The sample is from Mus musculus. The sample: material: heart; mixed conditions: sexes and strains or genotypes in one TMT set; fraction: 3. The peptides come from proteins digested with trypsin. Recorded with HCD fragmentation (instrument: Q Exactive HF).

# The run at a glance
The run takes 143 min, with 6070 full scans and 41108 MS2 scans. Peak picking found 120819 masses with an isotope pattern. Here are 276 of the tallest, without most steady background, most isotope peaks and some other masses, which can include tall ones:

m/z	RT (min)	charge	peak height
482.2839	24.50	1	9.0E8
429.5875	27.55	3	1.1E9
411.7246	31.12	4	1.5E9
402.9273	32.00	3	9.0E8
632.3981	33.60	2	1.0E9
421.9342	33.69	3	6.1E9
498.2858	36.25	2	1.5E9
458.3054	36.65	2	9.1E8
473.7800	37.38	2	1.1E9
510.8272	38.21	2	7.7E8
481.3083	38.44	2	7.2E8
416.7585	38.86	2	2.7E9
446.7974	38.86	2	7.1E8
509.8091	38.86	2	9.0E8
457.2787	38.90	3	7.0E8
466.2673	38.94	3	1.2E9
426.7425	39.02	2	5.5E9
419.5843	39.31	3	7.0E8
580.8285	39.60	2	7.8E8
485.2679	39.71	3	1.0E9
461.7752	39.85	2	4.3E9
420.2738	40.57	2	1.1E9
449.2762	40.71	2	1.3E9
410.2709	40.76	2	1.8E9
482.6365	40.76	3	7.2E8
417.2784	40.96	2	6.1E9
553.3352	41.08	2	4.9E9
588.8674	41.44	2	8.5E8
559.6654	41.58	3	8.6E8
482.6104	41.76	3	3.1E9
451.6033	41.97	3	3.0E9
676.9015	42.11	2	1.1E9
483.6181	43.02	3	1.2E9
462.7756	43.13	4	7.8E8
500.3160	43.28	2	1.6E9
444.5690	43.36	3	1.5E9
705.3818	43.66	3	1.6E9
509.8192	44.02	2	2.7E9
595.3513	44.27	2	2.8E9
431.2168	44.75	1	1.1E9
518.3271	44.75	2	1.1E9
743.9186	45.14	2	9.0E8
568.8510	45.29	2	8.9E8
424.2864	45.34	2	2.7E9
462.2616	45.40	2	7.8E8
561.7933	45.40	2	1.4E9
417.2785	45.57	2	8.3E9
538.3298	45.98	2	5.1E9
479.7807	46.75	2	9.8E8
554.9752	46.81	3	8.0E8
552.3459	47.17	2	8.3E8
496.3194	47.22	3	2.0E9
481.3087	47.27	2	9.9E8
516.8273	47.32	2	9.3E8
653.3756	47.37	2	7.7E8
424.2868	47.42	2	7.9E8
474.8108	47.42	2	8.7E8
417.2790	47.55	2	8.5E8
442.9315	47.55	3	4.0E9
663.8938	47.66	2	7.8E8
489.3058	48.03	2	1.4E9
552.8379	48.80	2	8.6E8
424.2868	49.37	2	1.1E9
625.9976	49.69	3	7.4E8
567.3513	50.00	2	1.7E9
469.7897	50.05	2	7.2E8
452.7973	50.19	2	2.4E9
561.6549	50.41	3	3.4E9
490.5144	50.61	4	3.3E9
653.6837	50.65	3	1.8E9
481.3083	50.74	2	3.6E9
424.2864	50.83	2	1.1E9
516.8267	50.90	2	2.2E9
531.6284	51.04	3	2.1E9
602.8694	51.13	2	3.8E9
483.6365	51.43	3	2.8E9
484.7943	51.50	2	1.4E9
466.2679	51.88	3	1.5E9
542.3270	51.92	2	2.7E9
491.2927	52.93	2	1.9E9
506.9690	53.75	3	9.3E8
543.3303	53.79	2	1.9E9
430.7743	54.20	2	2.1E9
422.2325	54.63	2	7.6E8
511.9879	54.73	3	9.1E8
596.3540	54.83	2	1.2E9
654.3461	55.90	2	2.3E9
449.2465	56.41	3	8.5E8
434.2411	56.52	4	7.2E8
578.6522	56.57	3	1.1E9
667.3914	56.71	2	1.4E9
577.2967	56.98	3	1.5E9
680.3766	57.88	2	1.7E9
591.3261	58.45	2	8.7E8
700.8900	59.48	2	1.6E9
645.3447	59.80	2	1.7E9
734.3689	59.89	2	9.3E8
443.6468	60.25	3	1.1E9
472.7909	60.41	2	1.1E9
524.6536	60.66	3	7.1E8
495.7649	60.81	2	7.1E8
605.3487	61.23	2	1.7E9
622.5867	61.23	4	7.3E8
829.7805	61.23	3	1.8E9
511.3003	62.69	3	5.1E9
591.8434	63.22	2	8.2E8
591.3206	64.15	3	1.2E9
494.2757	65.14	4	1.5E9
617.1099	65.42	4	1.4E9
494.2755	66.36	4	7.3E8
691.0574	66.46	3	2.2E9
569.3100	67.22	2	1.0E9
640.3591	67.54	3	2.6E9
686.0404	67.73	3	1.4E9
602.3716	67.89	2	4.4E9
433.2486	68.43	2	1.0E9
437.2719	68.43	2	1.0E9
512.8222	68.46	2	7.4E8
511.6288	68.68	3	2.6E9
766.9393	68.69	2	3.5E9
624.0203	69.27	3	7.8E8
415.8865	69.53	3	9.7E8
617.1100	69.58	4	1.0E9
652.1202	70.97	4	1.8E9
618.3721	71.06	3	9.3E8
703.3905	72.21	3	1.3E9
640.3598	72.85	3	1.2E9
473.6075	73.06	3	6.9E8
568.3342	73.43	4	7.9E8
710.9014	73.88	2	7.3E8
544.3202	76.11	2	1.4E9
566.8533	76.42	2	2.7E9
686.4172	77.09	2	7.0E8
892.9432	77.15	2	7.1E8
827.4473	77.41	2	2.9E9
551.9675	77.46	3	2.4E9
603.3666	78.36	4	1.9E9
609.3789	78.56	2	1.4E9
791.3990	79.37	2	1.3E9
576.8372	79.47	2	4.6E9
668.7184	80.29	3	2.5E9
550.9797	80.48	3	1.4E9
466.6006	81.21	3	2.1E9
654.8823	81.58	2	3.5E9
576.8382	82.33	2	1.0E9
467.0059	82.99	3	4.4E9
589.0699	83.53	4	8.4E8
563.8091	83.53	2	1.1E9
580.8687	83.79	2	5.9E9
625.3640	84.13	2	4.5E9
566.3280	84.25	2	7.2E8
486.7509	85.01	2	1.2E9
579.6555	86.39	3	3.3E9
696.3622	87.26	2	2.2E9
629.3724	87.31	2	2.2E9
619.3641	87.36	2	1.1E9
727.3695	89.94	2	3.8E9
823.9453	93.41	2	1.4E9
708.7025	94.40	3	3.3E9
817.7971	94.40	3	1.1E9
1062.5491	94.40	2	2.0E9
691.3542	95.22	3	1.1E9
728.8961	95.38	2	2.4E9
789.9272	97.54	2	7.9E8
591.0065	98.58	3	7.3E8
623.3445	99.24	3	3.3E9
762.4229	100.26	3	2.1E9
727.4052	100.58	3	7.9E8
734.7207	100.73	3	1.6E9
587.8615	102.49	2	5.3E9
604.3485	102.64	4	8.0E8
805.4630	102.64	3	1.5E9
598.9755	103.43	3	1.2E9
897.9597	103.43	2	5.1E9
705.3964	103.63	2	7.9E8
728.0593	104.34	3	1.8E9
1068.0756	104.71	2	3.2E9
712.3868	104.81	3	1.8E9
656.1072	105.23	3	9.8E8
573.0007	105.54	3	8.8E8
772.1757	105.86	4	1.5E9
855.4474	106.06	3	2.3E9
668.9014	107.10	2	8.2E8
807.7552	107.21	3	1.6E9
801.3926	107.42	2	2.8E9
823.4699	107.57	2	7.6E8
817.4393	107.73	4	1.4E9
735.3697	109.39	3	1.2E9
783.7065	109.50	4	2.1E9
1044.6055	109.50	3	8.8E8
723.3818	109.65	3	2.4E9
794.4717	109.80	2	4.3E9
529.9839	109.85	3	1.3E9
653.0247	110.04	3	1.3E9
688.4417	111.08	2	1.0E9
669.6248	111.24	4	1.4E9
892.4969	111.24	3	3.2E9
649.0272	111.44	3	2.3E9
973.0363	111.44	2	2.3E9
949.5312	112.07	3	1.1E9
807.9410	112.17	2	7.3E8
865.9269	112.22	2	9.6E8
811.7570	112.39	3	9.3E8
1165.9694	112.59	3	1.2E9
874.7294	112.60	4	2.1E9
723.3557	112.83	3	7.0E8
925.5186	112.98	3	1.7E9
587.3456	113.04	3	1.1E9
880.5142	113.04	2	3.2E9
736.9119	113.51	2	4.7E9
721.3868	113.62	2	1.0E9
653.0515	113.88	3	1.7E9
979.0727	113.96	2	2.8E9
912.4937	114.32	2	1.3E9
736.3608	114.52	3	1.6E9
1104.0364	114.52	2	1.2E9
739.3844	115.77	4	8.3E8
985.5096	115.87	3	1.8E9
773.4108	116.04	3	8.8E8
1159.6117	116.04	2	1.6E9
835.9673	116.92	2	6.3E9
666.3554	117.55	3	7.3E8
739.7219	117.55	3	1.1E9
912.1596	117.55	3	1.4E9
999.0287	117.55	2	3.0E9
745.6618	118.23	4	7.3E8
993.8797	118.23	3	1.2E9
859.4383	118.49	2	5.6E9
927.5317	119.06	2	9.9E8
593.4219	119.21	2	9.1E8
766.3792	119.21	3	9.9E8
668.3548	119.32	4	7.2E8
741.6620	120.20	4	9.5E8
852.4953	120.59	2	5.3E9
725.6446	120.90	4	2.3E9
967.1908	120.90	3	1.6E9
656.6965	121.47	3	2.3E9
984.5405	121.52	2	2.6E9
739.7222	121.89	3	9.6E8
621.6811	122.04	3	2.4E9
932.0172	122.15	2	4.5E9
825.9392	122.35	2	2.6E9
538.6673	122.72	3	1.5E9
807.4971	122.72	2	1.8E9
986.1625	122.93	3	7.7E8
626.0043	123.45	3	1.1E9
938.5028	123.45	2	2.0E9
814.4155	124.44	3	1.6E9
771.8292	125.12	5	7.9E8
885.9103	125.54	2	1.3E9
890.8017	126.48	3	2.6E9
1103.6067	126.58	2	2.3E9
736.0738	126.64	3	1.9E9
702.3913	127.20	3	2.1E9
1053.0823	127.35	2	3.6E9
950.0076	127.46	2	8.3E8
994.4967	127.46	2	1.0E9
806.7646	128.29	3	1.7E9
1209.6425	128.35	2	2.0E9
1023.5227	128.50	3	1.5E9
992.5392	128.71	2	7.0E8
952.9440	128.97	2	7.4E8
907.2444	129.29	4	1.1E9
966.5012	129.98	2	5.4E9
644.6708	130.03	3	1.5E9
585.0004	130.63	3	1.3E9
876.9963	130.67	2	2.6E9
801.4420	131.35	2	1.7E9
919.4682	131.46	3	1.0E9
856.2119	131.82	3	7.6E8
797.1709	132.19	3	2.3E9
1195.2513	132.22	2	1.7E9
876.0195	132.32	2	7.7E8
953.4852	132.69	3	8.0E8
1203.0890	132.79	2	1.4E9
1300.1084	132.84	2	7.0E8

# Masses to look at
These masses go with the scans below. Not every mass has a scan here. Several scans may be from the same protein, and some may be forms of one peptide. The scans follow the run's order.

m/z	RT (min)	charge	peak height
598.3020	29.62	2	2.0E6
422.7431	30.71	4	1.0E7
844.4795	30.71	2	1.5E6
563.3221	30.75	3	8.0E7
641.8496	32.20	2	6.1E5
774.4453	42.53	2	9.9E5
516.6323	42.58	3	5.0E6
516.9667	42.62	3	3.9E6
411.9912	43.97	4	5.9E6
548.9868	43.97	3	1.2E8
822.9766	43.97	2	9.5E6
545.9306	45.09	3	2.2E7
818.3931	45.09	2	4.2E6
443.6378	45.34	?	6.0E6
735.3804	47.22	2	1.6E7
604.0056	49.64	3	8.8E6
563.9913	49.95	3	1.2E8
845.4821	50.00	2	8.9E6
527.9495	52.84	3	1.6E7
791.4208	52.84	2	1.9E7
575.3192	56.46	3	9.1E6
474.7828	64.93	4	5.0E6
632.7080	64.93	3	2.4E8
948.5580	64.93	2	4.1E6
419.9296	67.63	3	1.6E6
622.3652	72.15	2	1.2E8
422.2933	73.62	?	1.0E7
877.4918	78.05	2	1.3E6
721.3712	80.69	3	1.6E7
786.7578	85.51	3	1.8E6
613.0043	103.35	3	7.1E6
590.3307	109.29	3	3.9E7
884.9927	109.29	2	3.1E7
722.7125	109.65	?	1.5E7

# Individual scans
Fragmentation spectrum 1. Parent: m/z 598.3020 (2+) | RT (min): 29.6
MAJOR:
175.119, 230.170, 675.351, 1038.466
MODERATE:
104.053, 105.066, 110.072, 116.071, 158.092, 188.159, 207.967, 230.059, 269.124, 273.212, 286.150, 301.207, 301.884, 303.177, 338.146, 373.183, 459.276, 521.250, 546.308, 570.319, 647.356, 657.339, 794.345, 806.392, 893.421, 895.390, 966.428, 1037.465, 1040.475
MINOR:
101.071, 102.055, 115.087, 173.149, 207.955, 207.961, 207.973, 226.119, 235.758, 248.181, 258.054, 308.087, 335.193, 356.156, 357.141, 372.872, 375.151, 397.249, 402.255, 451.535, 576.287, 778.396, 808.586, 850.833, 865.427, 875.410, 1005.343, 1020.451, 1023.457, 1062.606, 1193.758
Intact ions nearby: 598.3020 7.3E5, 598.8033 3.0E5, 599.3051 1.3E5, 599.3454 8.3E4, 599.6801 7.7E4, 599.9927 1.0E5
Best hit: (+229.16)-ATGSEMSQR (confident, 99%)
From: Desmoplakin (Dsp, E9Q557)
What each peak is: 175.119 y1, 303.177 y2, 521.250 y4, 794.345 y7, 895.390 y8, 301.207 b1, 402.255 b2, 459.276 b3, 546.308 b4, 675.351 b5, 806.392 b6, 893.421 b7, 158.092 y1-NH3, 286.150 y2-NH3, 373.183 y3-NH3, 657.339 b5-H2O, 875.410 b7-H2O, 273.212 a1, 647.356 a5, 778.396 a6, 865.427 a7, 375.151 int TGSE, 101.071 immonium Q, 102.055 immonium E, 104.053 immonium M, 230.170 cleaved tag

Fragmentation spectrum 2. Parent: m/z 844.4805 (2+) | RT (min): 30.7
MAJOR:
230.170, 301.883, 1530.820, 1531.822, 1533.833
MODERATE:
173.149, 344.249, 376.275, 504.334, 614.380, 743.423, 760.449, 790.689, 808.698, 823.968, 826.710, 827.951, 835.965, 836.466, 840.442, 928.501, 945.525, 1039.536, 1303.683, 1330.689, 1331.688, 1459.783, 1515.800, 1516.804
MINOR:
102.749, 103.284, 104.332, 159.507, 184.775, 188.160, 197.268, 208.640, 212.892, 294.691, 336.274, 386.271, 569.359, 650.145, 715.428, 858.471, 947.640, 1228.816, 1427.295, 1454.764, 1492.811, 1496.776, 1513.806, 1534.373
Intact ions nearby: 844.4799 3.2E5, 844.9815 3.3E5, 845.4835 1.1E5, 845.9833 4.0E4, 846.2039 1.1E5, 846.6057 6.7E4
Best hit: (+229.16)-RVEENAQQQK(+229.16) (confident, 99%)
From: Desmoplakin (Dsp, E9Q557)
What each peak is: 376.275 y1, 504.334 y2, 760.449 y4, 945.525 y6, 386.271 b1, 614.380 b3, 743.423 b4, 928.501 b6, 840.442 b5-NH3, 1039.536 b7-NH3, 715.428 a4, 835.965 precursor-NH3++, 230.170 cleaved tag

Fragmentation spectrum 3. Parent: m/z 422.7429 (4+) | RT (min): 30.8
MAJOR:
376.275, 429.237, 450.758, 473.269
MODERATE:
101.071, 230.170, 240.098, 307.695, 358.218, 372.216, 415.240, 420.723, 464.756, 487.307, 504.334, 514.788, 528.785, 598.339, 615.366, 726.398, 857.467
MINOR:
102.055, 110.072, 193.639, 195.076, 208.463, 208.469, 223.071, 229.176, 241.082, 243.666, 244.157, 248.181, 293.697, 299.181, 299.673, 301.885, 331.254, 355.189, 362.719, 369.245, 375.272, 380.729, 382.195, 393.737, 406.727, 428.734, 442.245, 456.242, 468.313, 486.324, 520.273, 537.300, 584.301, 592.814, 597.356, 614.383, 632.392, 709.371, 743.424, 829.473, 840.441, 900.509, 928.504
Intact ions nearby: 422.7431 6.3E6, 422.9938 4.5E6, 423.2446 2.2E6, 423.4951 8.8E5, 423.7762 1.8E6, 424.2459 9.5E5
Same neutral mass as scan 2, in a different charge state and at about the same time. Recurring here: that scan's b3, b4, b6, y1 and y2.
Best hit: (+229.16)-RVEENAQQQK(+229.16) (confident, 99%)
From: Desmoplakin (Dsp, E9Q557)
What each peak is: 376.275 y1, 504.334 y2, 632.392 y3, 380.729 y4++, 473.269 y6++, 193.639 b1++, 614.383 b3, 307.695 b3++, 743.424 b4, 372.216 b4++, 857.467 b5, 429.237 b5++, 928.504 b6, 464.756 b6++, 528.785 b7++, 592.814 b8++, 486.324 y2-H2O, 487.307 y2-NH3, 244.157 y2-NH3++, 615.366 y3-NH3, 468.313 b2-NH3, 597.356 b3-NH3, 299.181 b3-NH3++, 726.398 b4-NH3, 840.441 b5-NH3, 420.723 b5-NH3++, 456.242 b6-NH3++, 520.273 b7-NH3++, 584.301 b8-NH3++, 829.473 a5, 900.509 a6, 101.071 immonium Q, 102.055 immonium E, 230.170 cleaved tag

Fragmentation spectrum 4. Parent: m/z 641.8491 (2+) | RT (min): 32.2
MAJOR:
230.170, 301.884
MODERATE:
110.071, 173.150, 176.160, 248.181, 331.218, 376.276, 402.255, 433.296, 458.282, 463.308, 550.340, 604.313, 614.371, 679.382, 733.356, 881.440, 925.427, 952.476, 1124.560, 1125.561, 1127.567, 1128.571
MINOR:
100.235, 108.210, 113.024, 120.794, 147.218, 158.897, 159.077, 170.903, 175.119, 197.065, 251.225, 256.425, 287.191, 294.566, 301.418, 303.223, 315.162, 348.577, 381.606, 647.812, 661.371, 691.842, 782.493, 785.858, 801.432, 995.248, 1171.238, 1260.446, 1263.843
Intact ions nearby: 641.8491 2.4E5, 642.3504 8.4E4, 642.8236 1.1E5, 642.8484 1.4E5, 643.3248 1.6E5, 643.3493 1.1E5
Best hit: (+229.16)-TASDESSK(+229.16) (confident, 99%)
From: Desmoplakin (Dsp, E9Q557)
What each peak is: 376.276 y1, 463.308 y2, 550.340 y3, 679.382 y4, 881.440 y6, 952.476 y7, 331.218 b1, 402.255 b2, 604.313 b4, 733.356 b5, 661.371 y4-H2O, 303.223 a1, 230.170 cleaved tag

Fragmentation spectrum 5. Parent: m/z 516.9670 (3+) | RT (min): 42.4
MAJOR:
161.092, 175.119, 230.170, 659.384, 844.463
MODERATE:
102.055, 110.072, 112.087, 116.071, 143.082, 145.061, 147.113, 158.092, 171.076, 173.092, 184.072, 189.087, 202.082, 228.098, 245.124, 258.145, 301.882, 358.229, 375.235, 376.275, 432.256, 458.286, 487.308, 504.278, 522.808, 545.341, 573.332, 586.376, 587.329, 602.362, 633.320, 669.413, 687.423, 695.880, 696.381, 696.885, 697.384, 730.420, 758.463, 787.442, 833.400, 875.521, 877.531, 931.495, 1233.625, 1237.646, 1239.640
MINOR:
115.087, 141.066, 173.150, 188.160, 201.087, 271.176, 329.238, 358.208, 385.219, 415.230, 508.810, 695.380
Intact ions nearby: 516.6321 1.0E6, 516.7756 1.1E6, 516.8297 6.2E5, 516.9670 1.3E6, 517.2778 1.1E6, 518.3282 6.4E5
Best hit: (+229.16)-QK(+229.16)AEEELSR via the M+1 peak (confident, 99%)
From: Desmoplakin (Dsp, E9Q557)
What each peak is: 175.119 y1, 375.235 y3, 504.278 y4, 633.320 y5, 833.400 y7, 358.229 b1, 458.286 b4++, 522.808 b5++, 587.329 b6++, 158.092 y1-NH3, 245.124 y2-NH3, 358.208 y3-NH3, 102.055 immonium E, 112.087 immonium R-NH3, 230.170 cleaved tag

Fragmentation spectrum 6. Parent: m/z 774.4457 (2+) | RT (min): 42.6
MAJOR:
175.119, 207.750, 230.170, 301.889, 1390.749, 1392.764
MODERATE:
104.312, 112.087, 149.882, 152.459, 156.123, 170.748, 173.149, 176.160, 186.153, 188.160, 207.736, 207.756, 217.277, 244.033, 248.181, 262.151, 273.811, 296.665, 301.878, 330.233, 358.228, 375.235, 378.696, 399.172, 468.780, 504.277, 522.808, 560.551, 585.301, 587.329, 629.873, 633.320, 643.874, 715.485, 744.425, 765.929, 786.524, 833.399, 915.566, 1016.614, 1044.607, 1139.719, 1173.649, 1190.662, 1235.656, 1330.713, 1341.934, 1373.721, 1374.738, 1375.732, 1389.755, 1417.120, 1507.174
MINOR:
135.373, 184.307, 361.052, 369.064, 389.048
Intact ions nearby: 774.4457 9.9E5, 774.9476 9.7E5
Best hit: (+229.16)-QK(+229.16)AEEELSR (confident, 99%)
From: Desmoplakin (Dsp, E9Q557)
What each peak is: 175.119 y1, 262.151 y2, 375.235 y3, 504.277 y4, 633.320 y5, 833.399 y7, 1190.662 y8, 358.228 b1, 715.485 b2, 786.524 b3, 915.566 b4, 1044.607 b5, 522.808 b5++, 1173.649 b6, 587.329 b6++, 643.874 b7++, 330.233 a1, 1016.614 a5, 765.929 precursor-NH3++, 112.087 immonium R-NH3, 230.170 cleaved tag

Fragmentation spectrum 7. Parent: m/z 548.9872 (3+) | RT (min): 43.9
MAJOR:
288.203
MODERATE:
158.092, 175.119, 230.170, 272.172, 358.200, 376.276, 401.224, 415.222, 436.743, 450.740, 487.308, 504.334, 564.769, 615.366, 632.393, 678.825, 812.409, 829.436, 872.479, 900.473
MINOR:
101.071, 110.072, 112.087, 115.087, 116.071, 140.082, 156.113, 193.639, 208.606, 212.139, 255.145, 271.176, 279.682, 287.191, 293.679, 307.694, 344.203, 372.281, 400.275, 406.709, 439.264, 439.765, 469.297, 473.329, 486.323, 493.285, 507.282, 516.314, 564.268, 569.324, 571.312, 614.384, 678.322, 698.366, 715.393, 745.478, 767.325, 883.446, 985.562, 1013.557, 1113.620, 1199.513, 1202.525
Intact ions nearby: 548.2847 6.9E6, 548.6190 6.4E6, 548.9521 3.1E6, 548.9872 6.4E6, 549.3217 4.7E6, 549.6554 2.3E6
Best hit: (+229.16)-RAEENALQQK(+229.16) (confident, 99%)
From: Desmoplakin (Dsp, E9Q557)
What each peak is: 376.276 y1, 504.334 y2, 632.393 y3, 745.478 y4, 193.639 b1++, 293.679 b3++, 715.393 b4, 358.200 b4++, 829.436 b5, 415.222 b5++, 900.473 b6, 450.740 b6++, 1013.557 b7, 507.282 b7++, 571.312 b8++, 486.323 y2-H2O, 487.308 y2-NH3, 614.384 y3-H2O, 615.366 y3-NH3, 569.324 b3-NH3, 698.366 b4-NH3, 812.409 b5-NH3, 406.709 b5-NH3++, 883.446 b6-NH3, 872.479 a6, 985.562 a7, 101.071 immonium Q, 112.087 immonium R-NH3, 230.170 cleaved tag

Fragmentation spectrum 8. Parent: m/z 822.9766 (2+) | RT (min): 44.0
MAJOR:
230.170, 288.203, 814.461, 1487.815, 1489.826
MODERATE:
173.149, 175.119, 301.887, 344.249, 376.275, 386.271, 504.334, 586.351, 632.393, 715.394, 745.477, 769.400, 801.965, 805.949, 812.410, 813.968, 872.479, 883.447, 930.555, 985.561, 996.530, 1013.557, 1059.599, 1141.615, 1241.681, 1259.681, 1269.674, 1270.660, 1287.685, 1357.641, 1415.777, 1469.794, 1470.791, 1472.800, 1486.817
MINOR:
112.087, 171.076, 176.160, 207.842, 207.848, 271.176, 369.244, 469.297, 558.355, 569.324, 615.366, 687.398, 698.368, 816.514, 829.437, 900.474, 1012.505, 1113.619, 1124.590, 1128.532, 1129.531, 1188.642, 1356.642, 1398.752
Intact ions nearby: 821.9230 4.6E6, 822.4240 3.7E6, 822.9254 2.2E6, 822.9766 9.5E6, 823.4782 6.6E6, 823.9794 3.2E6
The same neutral mass as scan 7, at another charge and at about the same time. Shared peaks include scan 7's b4, b5, b6, b7, y1, y2, y3 and y4.
Best hit: (+229.16)-RAEENALQQK(+229.16) (confident, 99%)
From: Desmoplakin (Dsp, E9Q557)
What each peak is: 376.275 y1, 504.334 y2, 632.393 y3, 745.477 y4, 816.514 y5, 930.555 y6, 1059.599 y7, 1188.642 y8, 1259.681 y9, 386.271 b1, 586.351 b3, 715.394 b4, 829.437 b5, 900.474 b6, 1013.557 b7, 1141.615 b8, 1269.674 b9, 615.366 y3-NH3, 569.324 b3-NH3, 698.368 b4-NH3, 812.410 b5-NH3, 883.447 b6-NH3, 996.530 b7-NH3, 1124.590 b8-NH3, 558.355 a3, 687.398 a4, 872.479 a6, 985.561 a7, 1113.619 a8, 1241.681 a9, 813.968 precursor-H2O++, 814.461 precursor-NH3++, 112.087 immonium R-NH3, 230.170 cleaved tag

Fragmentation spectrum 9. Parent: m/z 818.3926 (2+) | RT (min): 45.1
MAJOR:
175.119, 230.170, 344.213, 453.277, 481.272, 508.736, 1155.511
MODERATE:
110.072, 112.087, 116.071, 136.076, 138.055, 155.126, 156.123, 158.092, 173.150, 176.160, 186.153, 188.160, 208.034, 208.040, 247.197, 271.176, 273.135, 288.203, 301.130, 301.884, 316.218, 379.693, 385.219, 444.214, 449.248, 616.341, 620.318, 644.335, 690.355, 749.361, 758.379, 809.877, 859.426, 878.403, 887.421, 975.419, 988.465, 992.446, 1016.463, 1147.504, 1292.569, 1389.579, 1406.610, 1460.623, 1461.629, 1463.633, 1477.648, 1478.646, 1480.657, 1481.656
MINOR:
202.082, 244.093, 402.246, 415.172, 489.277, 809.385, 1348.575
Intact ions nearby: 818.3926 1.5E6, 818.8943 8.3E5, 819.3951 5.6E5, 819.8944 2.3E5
Best hit: (+229.16)-NHYNEEMSNLR (confident, 99%)
From: Desmoplakin (Dsp, E9Q557)
What each peak is: 175.119 y1, 288.203 y2, 402.246 y3, 489.277 y4, 620.318 y5, 749.361 y6, 878.403 y7, 992.446 y8, 1155.511 y9, 1292.569 y10, 344.213 b1, 481.272 b2, 644.335 b3, 758.379 b4, 887.421 b5, 444.214 b5++, 1016.463 b6, 508.736 b6++, 1147.504 b7, 1348.575 b9, 158.092 y1-NH3, 271.176 y2-NH3, 385.219 y3-NH3, 975.419 y8-NH3, 316.218 a1, 453.277 a2, 616.341 a3, 859.426 a5, 988.465 a6, 809.385 precursor-H2O++, 809.877 precursor-NH3++, 202.082 int SN, 244.093 int NE, 273.135 int HY-CO, 301.130 int HY, 415.172 int HYN, 110.072 immonium H, 112.087 immonium R-NH3, 136.076 immonium Y, 230.170 cleaved tag

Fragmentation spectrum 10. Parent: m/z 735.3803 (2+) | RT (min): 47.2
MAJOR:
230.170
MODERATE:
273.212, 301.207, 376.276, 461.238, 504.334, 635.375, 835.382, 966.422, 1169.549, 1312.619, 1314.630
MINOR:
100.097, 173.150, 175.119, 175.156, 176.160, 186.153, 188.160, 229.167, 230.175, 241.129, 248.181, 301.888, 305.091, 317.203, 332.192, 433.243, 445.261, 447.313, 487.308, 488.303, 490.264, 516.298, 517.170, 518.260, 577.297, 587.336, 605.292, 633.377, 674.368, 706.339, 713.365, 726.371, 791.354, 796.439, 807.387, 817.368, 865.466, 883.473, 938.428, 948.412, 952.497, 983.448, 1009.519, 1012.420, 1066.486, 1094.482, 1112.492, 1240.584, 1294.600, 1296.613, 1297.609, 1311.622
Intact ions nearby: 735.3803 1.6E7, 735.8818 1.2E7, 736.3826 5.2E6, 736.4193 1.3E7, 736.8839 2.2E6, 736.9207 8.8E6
Best hit: (+229.16)-AC(+57.02)GSETMQK(+229.16) (confident, 98%)
From: Desmoplakin (Dsp, E9Q557)
What each peak is: 376.276 y1, 504.334 y2, 635.375 y3, 865.466 y5, 952.497 y6, 1009.519 y7, 1169.549 y8, 301.207 b1, 461.238 b2, 518.260 b3, 605.292 b4, 835.382 b6, 966.422 b7, 1094.482 b8, 487.308 y2-NH3, 817.368 b6-H2O, 948.412 b7-H2O, 273.212 a1, 490.264 a3, 577.297 a4, 807.387 a6, 938.428 a7, 1066.486 a8, 726.371 precursor-H2O++, 305.091 int C(+57.02)GS, 230.170 cleaved tag
Likely interfering peptide: (+229.16)-SQAASYGEAK(+229.16)/2 at m/z 735.41, with 445.261 b2, 447.313 y2, 516.298 b3, 587.336 b4, 633.377 y4, 674.368 b5, 796.439 y5, 883.473 y6

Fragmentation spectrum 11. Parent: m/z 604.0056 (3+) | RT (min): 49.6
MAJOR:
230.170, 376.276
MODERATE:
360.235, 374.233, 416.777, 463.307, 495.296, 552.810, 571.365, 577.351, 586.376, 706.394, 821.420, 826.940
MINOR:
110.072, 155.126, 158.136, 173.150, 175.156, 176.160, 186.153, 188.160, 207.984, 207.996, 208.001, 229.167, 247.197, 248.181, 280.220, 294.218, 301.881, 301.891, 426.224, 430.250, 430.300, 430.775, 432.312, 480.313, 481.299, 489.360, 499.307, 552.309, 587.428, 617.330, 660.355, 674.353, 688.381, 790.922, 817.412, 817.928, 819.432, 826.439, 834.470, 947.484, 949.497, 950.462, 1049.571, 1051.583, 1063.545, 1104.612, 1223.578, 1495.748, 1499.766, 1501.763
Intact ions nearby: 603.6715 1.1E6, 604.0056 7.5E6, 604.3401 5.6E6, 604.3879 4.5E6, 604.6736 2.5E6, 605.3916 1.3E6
Best hit: (+229.16)-K(+229.16)C(+57.02)LEDENSK(+229.16) (confident, 99%)
From: Desmoplakin (Dsp, E9Q557)
What each peak is: 376.276 y1, 463.307 y2, 577.351 y3, 706.394 y4, 821.420 y5, 950.462 y6, 1063.545 y7, 1223.578 y8, 587.428 b1, 294.218 b1++, 374.233 b2++, 430.775 b3++, 495.296 b4++, 1104.612 b5, 552.810 b5++, 617.330 b6++, 674.353 b7++, 688.381 y4-H2O, 230.170 cleaved tag

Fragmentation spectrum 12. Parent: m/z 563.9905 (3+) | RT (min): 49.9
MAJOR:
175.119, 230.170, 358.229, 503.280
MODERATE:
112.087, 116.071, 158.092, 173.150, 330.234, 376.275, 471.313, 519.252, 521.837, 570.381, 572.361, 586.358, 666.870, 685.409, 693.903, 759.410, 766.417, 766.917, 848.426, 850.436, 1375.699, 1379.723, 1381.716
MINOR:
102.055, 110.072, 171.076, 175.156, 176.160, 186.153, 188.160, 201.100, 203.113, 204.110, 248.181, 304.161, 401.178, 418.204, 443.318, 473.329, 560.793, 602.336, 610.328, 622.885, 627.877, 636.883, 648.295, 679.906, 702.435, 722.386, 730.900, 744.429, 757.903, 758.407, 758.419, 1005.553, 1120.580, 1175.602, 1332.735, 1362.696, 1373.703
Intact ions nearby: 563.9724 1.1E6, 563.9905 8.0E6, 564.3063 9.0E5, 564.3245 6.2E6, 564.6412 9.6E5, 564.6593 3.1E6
Best hit: (+229.16)-QLVDK(+229.16)ETNER (confident, 99%)
From: Desmoplakin (Dsp, E9Q557)
What each peak is: 175.119 y1, 304.161 y2, 418.204 y3, 519.252 y4, 648.295 y5, 1005.553 y6, 503.280 y6++, 1120.580 y7, 560.793 y7++, 610.328 y8++, 1332.735 y9, 666.870 y9++, 358.229 b1, 471.313 b2, 570.381 b3, 685.409 b4, 521.837 b5++, 586.358 b6++, 636.883 b7++, 693.903 b8++, 758.419 b9++, 158.092 y1-NH3, 401.178 y3-NH3, 627.877 b7-H2O++, 330.234 a1, 443.318 a2, 572.361 int VDK(+229.16), 602.336 int DK(+229.16)E, 102.055 immonium E, 112.087 immonium R-NH3, 230.170 cleaved tag

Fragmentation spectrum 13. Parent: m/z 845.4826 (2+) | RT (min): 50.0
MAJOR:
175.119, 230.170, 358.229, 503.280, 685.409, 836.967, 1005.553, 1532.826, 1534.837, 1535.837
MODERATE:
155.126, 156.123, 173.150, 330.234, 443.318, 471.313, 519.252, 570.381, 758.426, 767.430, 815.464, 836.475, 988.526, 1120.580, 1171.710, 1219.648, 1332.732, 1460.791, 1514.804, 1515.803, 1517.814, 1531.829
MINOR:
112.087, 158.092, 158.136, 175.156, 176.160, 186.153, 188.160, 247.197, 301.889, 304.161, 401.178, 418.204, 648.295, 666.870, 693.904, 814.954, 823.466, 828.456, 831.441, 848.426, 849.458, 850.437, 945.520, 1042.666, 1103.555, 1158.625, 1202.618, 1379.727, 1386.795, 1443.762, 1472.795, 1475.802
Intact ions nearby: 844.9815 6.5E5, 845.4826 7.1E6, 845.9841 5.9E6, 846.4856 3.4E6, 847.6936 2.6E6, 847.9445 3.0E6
Same neutral mass as scan 12, in a different charge state and at about the same time. The peaks in common include scan 12's y3, y4, y5, y6, y6++, y7, y9 and y9++.
Best hit: (+229.16)-QLVDK(+229.16)ETNER (confident, 99%)
From: Desmoplakin (Dsp, E9Q557)
What each peak is: 175.119 y1, 304.161 y2, 418.204 y3, 519.252 y4, 648.295 y5, 1005.553 y6, 503.280 y6++, 1120.580 y7, 1219.648 y8, 1332.732 y9, 666.870 y9++, 358.229 b1, 471.313 b2, 570.381 b3, 685.409 b4, 1042.666 b5, 1171.710 b6, 1386.795 b8, 693.904 b8++, 758.426 b9++, 158.092 y1-NH3, 401.178 y3-NH3, 988.526 y6-NH3, 1103.555 y7-NH3, 1202.618 y8-NH3, 330.234 a1, 443.318 a2, 836.475 precursor-H2O++, 836.967 precursor-NH3++, 112.087 immonium R-NH3, 230.170 cleaved tag

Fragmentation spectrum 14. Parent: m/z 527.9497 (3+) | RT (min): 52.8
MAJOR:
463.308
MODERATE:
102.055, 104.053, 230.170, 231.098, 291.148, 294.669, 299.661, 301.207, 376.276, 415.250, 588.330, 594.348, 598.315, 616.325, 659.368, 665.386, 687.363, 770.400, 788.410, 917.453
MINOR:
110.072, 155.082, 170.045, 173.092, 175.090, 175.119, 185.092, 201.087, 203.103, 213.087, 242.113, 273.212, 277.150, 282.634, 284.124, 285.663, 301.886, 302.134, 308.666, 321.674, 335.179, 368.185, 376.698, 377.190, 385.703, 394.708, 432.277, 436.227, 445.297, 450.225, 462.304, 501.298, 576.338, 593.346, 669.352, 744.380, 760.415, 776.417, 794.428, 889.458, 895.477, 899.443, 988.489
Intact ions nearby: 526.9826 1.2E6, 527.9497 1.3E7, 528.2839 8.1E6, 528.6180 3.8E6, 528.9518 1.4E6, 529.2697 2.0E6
Best hit: (+229.16)-ANNSATEAMSK(+229.16) (confident, 99%)
From: Desmoplakin (Dsp, E9Q557)
What each peak is: 376.276 y1, 463.308 y2, 594.348 y3, 665.386 y4, 794.428 y5, 895.477 y6, 301.207 b1, 415.250 b2, 616.325 b4, 687.363 b5, 788.410 b6, 917.453 b7, 988.489 b8, 445.297 y2-H2O, 576.338 y3-H2O, 776.417 y5-H2O, 598.315 b4-H2O, 669.352 b5-H2O, 770.400 b6-H2O, 899.443 b7-H2O, 273.212 a1, 501.298 a3, 588.330 a4, 659.368 a5, 760.415 a6, 889.458 a7, 155.082 int AT-H2O, 173.092 int AT, 201.087 int EA, 203.103 int TE-CO, 213.087 int TE-H2O, 231.098 int TE, 284.124 int ATE-H2O, 302.134 int ATE, 102.055 immonium E, 104.053 immonium M, 230.170 cleaved tag

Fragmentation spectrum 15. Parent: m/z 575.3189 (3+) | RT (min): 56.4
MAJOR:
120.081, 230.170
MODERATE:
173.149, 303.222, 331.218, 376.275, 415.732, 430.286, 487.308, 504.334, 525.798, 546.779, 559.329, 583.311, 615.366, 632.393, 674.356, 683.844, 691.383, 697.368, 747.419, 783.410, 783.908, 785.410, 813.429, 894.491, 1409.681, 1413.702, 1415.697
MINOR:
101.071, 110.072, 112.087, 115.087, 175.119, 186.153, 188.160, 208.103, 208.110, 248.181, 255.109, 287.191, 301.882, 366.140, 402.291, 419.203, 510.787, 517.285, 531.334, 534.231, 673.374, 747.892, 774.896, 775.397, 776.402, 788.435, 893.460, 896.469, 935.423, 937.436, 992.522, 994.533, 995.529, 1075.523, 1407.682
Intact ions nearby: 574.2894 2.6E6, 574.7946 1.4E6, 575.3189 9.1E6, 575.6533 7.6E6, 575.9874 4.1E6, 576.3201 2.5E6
Best hit: (+229.16)-TVEDRFDQQK(+229.16) (confident, 99%)
From: Desmoplakin (Dsp, E9Q557)
What each peak is: 376.275 y1, 504.334 y2, 632.393 y3, 747.419 y4, 894.491 y5, 525.798 y6++, 583.311 y7++, 697.368 y9++, 331.218 b1, 430.286 b2, 559.329 b3, 674.356 b4, 415.732 b5++, 546.779 b7++, 487.308 y2-NH3, 615.366 y3-NH3, 517.285 y6-NH3++, 813.429 b5-NH3, 1075.523 b7-NH3, 303.222 a1, 402.291 a2, 531.334 a3, 419.203 int DRF, 534.231 int DRFD, 101.071 immonium Q, 112.087 immonium R-NH3, 120.081 immonium F, 230.170 cleaved tag

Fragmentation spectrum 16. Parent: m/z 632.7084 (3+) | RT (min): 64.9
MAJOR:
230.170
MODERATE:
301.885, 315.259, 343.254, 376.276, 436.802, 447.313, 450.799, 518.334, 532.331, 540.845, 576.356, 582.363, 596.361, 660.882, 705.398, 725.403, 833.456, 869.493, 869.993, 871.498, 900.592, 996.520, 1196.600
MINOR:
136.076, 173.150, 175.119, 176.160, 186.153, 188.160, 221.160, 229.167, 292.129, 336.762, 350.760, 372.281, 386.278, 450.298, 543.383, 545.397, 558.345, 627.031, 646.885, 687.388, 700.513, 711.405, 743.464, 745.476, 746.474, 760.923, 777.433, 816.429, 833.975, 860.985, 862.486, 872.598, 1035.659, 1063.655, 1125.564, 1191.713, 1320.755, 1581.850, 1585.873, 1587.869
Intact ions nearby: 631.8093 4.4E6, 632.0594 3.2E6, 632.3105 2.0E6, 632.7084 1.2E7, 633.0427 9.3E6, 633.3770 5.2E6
Best hit: (+229.16)-LK(+229.16)AEYQEEAK(+229.16) (confident, 99%)
From: Desmoplakin (Dsp, E9Q557)
What each peak is: 376.276 y1, 447.313 y2, 576.356 y3, 705.398 y4, 833.456 y5, 996.520 y6, 1125.564 y7, 1196.600 y8, 777.433 y9++, 343.254 b1, 700.513 b2, 350.760 b2++, 386.278 b3++, 900.592 b4, 450.799 b4++, 1063.655 b5, 532.331 b5++, 1191.713 b6, 596.361 b6++, 1320.755 b7, 660.882 b7++, 725.403 b8++, 760.923 b9++, 558.345 y3-H2O, 687.388 y4-H2O, 816.429 y5-NH3, 315.259 a1, 872.598 a4, 1035.659 a5, 627.031 precursor-NH3+++, 292.129 int YQ, 136.076 immonium Y, 230.170 cleaved tag

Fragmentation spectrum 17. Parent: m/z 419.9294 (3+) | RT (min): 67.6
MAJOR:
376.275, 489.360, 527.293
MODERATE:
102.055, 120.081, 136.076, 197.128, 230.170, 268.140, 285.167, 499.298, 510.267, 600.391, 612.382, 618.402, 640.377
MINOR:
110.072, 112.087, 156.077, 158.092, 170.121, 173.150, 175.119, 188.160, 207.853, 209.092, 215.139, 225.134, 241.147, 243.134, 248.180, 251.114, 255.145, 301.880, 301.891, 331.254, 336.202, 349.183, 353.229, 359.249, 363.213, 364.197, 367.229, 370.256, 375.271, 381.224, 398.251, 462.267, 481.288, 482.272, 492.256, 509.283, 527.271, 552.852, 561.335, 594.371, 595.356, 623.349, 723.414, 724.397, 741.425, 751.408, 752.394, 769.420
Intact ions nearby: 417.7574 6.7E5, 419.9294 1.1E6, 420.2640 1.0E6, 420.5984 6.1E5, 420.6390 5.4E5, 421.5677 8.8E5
Best hit: QRLEIELK(+229.16) (confident, 99%)
From: Desmoplakin (Dsp, E9Q557)
What each peak is: 376.275 y1, 489.360 y2, 618.402 y3, 285.167 b2, 398.251 b3, 527.293 b4, 640.377 b5, 769.420 b6, 359.249 y1-NH3, 600.391 y3-H2O, 268.140 b2-NH3, 381.224 b3-NH3, 509.283 b4-H2O, 510.267 b4-NH3, 255.145 b4-H2O++, 623.349 b5-NH3, 751.408 b6-H2O, 752.394 b6-NH3, 370.256 a3, 499.298 a4, 612.382 a5, 741.425 a6, 215.139 int LE-CO, 243.134 int LE, 102.055 immonium E, 112.087 immonium R-NH3, 230.170 cleaved tag

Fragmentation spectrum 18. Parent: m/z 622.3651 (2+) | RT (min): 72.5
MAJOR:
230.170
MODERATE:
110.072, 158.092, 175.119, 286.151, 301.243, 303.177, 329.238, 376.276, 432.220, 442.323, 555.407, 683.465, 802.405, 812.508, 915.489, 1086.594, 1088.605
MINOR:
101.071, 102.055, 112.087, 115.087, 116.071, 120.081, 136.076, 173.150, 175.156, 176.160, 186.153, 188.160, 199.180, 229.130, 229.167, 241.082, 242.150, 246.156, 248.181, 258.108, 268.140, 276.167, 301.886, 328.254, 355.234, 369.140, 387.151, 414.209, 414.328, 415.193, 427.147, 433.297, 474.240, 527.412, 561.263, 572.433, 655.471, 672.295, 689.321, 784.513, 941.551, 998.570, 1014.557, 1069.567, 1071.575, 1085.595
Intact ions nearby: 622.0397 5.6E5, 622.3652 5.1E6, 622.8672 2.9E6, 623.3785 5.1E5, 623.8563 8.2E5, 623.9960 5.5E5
Best hit: (+229.16)-VLLQEEGAR (confident, 99%)
From: Desmoplakin (Dsp, E9Q557)
What each peak is: 175.119 y1, 246.156 y2, 303.177 y3, 432.220 y4, 561.263 y5, 689.321 y6, 802.405 y7, 915.489 y8, 329.238 b1, 442.323 b2, 555.407 b3, 683.465 b4, 812.508 b5, 941.551 b6, 998.570 b7, 158.092 y1-NH3, 229.130 y2-NH3, 286.151 y3-NH3, 414.209 y4-H2O, 415.193 y4-NH3, 672.295 y6-NH3, 301.243 a1, 414.328 a2, 527.412 a3, 655.471 a4, 784.513 a5, 242.150 int LQ, 258.108 int QE, 355.234 int LLQ, 369.140 int QEE-H2O, 387.151 int QEE, 101.071 immonium Q, 102.055 immonium E, 112.087 immonium R-NH3, 230.170 cleaved tag

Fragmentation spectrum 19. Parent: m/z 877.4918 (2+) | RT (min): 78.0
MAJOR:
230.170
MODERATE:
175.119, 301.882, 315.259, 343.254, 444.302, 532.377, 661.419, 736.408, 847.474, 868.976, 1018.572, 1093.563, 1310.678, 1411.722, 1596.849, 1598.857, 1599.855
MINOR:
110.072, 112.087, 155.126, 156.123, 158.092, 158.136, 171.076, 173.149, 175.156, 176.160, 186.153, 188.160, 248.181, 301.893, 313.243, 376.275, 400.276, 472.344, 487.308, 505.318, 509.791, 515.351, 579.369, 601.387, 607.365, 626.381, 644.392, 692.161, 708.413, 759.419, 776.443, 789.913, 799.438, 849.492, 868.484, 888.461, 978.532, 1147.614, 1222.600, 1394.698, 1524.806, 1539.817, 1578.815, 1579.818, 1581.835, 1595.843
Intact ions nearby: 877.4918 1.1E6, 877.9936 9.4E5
Best hit: (+229.16)-LTYEIEDEK(+229.16)R (confident, 99%)
From: Desmoplakin (Dsp, E9Q557)
What each peak is: 175.119 y1, 532.377 y2, 661.419 y3, 776.443 y4, 1018.572 y6, 509.791 y6++, 1147.614 y7, 1310.678 y8, 1411.722 y9, 343.254 b1, 444.302 b2, 607.365 b3, 736.408 b4, 849.492 b5, 978.532 b6, 1093.563 b7, 1222.600 b8, 158.092 y1-NH3, 515.351 y2-NH3, 644.392 y3-NH3, 759.419 y4-NH3, 888.461 y5-NH3, 1394.698 y9-NH3, 315.259 a1, 579.369 a3, 708.413 a4, 868.484 precursor-H2O++, 868.976 precursor-NH3++, 487.308 int EK(+229.16), 112.087 immonium R-NH3, 230.170 cleaved tag

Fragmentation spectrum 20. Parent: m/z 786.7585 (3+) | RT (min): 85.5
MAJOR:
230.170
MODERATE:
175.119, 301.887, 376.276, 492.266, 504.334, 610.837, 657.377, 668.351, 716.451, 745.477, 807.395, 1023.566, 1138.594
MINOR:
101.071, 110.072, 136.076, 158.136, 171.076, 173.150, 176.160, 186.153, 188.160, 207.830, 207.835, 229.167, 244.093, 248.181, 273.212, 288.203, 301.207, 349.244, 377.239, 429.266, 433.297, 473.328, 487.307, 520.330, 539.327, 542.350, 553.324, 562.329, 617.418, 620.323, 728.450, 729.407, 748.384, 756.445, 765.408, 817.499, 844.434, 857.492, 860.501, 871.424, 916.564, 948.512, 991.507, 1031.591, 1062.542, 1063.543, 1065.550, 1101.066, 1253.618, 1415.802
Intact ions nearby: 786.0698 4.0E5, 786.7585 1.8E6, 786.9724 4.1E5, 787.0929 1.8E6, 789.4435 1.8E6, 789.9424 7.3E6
Best hit: (+229.16)-FDQQK(+229.16)N(+0.98)DYDQLQK(+229.16) (confident, 99%)
From: Desmoplakin (Dsp, E9Q557)
What each peak is: 376.276 y1, 504.334 y2, 617.418 y3, 745.477 y4, 860.501 y5, 1023.566 y6, 1138.594 y7, 1253.618 y8, 991.507 y12++, 377.239 b1, 492.266 b2, 620.323 b3, 748.384 b4, 553.324 b5++, 610.837 b6++, 668.351 b7++, 807.395 b9++, 871.424 b10++, 487.307 y2-NH3, 728.450 y4-NH3, 349.244 a1, 244.093 int DQ, 729.407 int DQQK(+229.16), 101.071 immonium Q, 136.076 immonium Y, 230.170 cleaved tag

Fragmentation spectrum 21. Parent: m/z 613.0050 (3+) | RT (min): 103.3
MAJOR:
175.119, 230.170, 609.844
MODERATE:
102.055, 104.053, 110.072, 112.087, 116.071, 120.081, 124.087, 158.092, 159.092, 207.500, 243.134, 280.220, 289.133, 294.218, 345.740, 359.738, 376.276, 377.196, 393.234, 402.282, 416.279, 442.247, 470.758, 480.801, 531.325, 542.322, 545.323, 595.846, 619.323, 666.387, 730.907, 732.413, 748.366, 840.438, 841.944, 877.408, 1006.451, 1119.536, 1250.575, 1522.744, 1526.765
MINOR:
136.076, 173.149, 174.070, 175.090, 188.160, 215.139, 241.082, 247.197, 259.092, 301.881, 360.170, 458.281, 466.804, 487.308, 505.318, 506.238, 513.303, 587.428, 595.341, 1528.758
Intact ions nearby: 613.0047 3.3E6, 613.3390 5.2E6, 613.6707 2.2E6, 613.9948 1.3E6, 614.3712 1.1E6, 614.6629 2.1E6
Best hit: (+229.16)-K(+229.16)MLEEELEAMR (confident, 99%)
From: Desmoplakin (Dsp, E9Q557)
What each peak is: 175.119 y1, 377.196 y3, 506.238 y4, 619.323 y5, 748.366 y6, 877.408 y7, 1006.451 y8, 1119.536 y9, 1250.575 y10, 587.428 b1, 294.218 b1++, 359.738 b2++, 416.279 b3++, 480.801 b4++, 545.323 b5++, 609.844 b6++, 666.387 b7++, 730.907 b8++, 158.092 y1-NH3, 289.133 y2-NH3, 360.170 y3-NH3, 215.139 int LE-CO, 241.082 int EE-H2O, 243.134 int LE, 259.092 int EE, 102.055 immonium E, 104.053 immonium M, 112.087 immonium R-NH3, 230.170 cleaved tag

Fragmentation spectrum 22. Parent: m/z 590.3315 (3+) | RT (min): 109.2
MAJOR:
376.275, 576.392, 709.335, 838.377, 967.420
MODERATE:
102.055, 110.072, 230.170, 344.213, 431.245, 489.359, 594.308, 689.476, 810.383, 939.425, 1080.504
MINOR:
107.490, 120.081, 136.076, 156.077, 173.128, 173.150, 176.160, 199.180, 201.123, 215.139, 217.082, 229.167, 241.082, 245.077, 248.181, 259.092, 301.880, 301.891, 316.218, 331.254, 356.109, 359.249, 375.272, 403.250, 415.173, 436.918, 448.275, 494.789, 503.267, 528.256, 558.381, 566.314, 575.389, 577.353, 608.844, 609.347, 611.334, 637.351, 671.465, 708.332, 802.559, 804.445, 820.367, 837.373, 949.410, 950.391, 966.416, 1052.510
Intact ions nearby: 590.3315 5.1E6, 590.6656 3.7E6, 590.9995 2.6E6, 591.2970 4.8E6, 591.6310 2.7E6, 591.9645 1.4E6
Best hit: (+229.16)-NSYDEEIISLK(+229.16) (confident, 99%)
From: Desmoplakin (Dsp, E9Q557)
What each peak is: 376.275 y1, 489.359 y2, 576.392 y3, 689.476 y4, 802.559 y5, 344.213 b1, 431.245 b2, 594.308 b3, 709.335 b4, 838.377 b5, 967.420 b6, 1080.504 b7, 359.249 y1-NH3, 558.381 y3-H2O, 671.465 y4-H2O, 820.367 b5-H2O, 949.410 b6-H2O, 950.391 b6-NH3, 316.218 a1, 403.250 a2, 566.314 a3, 810.383 a5, 939.425 a6, 1052.510 a7, 173.128 int IS-CO, 201.123 int IS, 217.082 int DE-CO, 241.082 int EE-H2O, 245.077 int DE, 259.092 int EE, 102.055 immonium E, 136.076 immonium Y, 230.170 cleaved tag

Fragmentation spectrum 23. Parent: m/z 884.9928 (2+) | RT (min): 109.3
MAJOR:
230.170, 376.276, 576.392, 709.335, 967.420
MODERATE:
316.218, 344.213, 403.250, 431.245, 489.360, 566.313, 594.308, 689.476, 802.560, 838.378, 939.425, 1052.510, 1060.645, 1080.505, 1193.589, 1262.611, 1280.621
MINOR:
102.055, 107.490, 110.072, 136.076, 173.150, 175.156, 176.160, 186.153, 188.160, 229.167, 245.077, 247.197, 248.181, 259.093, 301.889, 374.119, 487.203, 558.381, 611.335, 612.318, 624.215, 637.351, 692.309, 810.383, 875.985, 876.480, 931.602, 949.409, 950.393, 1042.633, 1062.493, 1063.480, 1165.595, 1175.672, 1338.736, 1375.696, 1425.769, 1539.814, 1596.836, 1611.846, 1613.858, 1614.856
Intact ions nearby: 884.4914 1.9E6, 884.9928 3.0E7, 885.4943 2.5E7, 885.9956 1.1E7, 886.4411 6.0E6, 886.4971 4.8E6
Same neutral mass as scan 22, in a different charge state and at about the same time. The peaks in common include scan 22's b5, b6, b7, y1, y2, y3, y4 and y5.
Best hit: (+229.16)-NSYDEEIISLK(+229.16) (confident, 99%)
From: Desmoplakin (Dsp, E9Q557)
What each peak is: 376.276 y1, 489.360 y2, 576.392 y3, 689.476 y4, 802.560 y5, 931.602 y6, 1060.645 y7, 1175.672 y8, 1338.736 y9, 1425.769 y10, 344.213 b1, 431.245 b2, 594.308 b3, 709.335 b4, 838.378 b5, 967.420 b6, 1080.505 b7, 1193.589 b8, 1280.621 b9, 558.381 y3-H2O, 1042.633 y7-H2O, 692.309 b4-NH3, 949.409 b6-H2O, 950.393 b6-NH3, 1062.493 b7-H2O, 1063.480 b7-NH3, 1262.611 b9-H2O, 1375.696 b10-H2O, 316.218 a1, 403.250 a2, 566.313 a3, 810.383 a5, 939.425 a6, 1052.510 a7, 1165.595 a8, 875.985 precursor-H2O++, 876.480 precursor-NH3++, 245.077 int DE, 259.093 int EE, 374.119 int DEE, 487.203 int DEEI, 102.055 immonium E, 136.076 immonium Y, 230.170 cleaved tag

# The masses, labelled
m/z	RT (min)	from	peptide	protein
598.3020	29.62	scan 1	(+229.16)-ATGSEMSQR	Dsp
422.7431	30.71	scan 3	(+229.16)-RVEENAQQQK(+229.16)	Dsp
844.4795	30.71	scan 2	(+229.16)-RVEENAQQQK(+229.16)	Dsp
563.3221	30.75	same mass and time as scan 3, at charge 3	(+229.16)-RVEENAQQQK(+229.16)	Dsp
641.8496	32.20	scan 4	(+229.16)-TASDESSK(+229.16)	Dsp
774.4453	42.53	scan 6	(+229.16)-QK(+229.16)AEEELSR	Dsp
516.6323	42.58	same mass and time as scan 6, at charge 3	(+229.16)-QK(+229.16)AEEELSR	Dsp
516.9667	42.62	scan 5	(+229.16)-QK(+229.16)AEEELSR via the M+1 peak	Dsp
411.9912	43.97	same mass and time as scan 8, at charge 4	(+229.16)-RAEENALQQK(+229.16)	Dsp
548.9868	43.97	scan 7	(+229.16)-RAEENALQQK(+229.16)	Dsp
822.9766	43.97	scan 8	(+229.16)-RAEENALQQK(+229.16)	Dsp
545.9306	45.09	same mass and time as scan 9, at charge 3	(+229.16)-NHYNEEMSNLR	Dsp
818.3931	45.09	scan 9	(+229.16)-NHYNEEMSNLR	Dsp
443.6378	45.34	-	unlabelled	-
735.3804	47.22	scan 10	(+229.16)-AC(+57.02)GSETMQK(+229.16)	Dsp
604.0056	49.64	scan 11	(+229.16)-K(+229.16)C(+57.02)LEDENSK(+229.16)	Dsp
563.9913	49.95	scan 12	(+229.16)-QLVDK(+229.16)ETNER	Dsp
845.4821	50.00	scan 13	(+229.16)-QLVDK(+229.16)ETNER	Dsp
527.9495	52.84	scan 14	(+229.16)-ANNSATEAMSK(+229.16)	Dsp
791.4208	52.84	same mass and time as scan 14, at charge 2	(+229.16)-ANNSATEAMSK(+229.16)	Dsp
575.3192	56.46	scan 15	(+229.16)-TVEDRFDQQK(+229.16)	Dsp
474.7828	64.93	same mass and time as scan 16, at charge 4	(+229.16)-LK(+229.16)AEYQEEAK(+229.16)	Dsp
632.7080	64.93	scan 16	(+229.16)-LK(+229.16)AEYQEEAK(+229.16)	Dsp
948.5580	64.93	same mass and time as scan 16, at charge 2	(+229.16)-LK(+229.16)AEYQEEAK(+229.16)	Dsp
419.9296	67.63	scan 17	QRLEIELK(+229.16)	Dsp
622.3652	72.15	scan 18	(+229.16)-VLLQEEGAR	Dsp
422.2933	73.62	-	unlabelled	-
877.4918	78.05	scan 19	(+229.16)-LTYEIEDEK(+229.16)R	Dsp
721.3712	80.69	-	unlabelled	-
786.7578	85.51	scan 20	(+229.16)-FDQQK(+229.16)N(+0.98)DYDQLQK(+229.16)	Dsp
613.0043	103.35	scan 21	(+229.16)-K(+229.16)MLEEELEAMR	Dsp
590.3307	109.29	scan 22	(+229.16)-NSYDEEIISLK(+229.16)	Dsp
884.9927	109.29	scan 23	(+229.16)-NSYDEEIISLK(+229.16)	Dsp
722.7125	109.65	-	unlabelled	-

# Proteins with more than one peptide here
- Scans 1, 2, 3, 4, 5, 6, 7, 8, 9, 10, 11, 12, 13, 14, 15, 16, 17, 18, 19, 20, 21, 22 and 23: 18 peptides of Desmoplakin (Dsp, E9Q557). These scans cover residues 1126-1135, 1139-1156, 1188-1196, 1209-1219, 1281-1299, 1301-1308, 1342-1351, 1365-1375, 1437-1455, 1500-1518, 1529-1539, 1583-1591, 1595-1602 and 1604-1614 of its 2883 residues.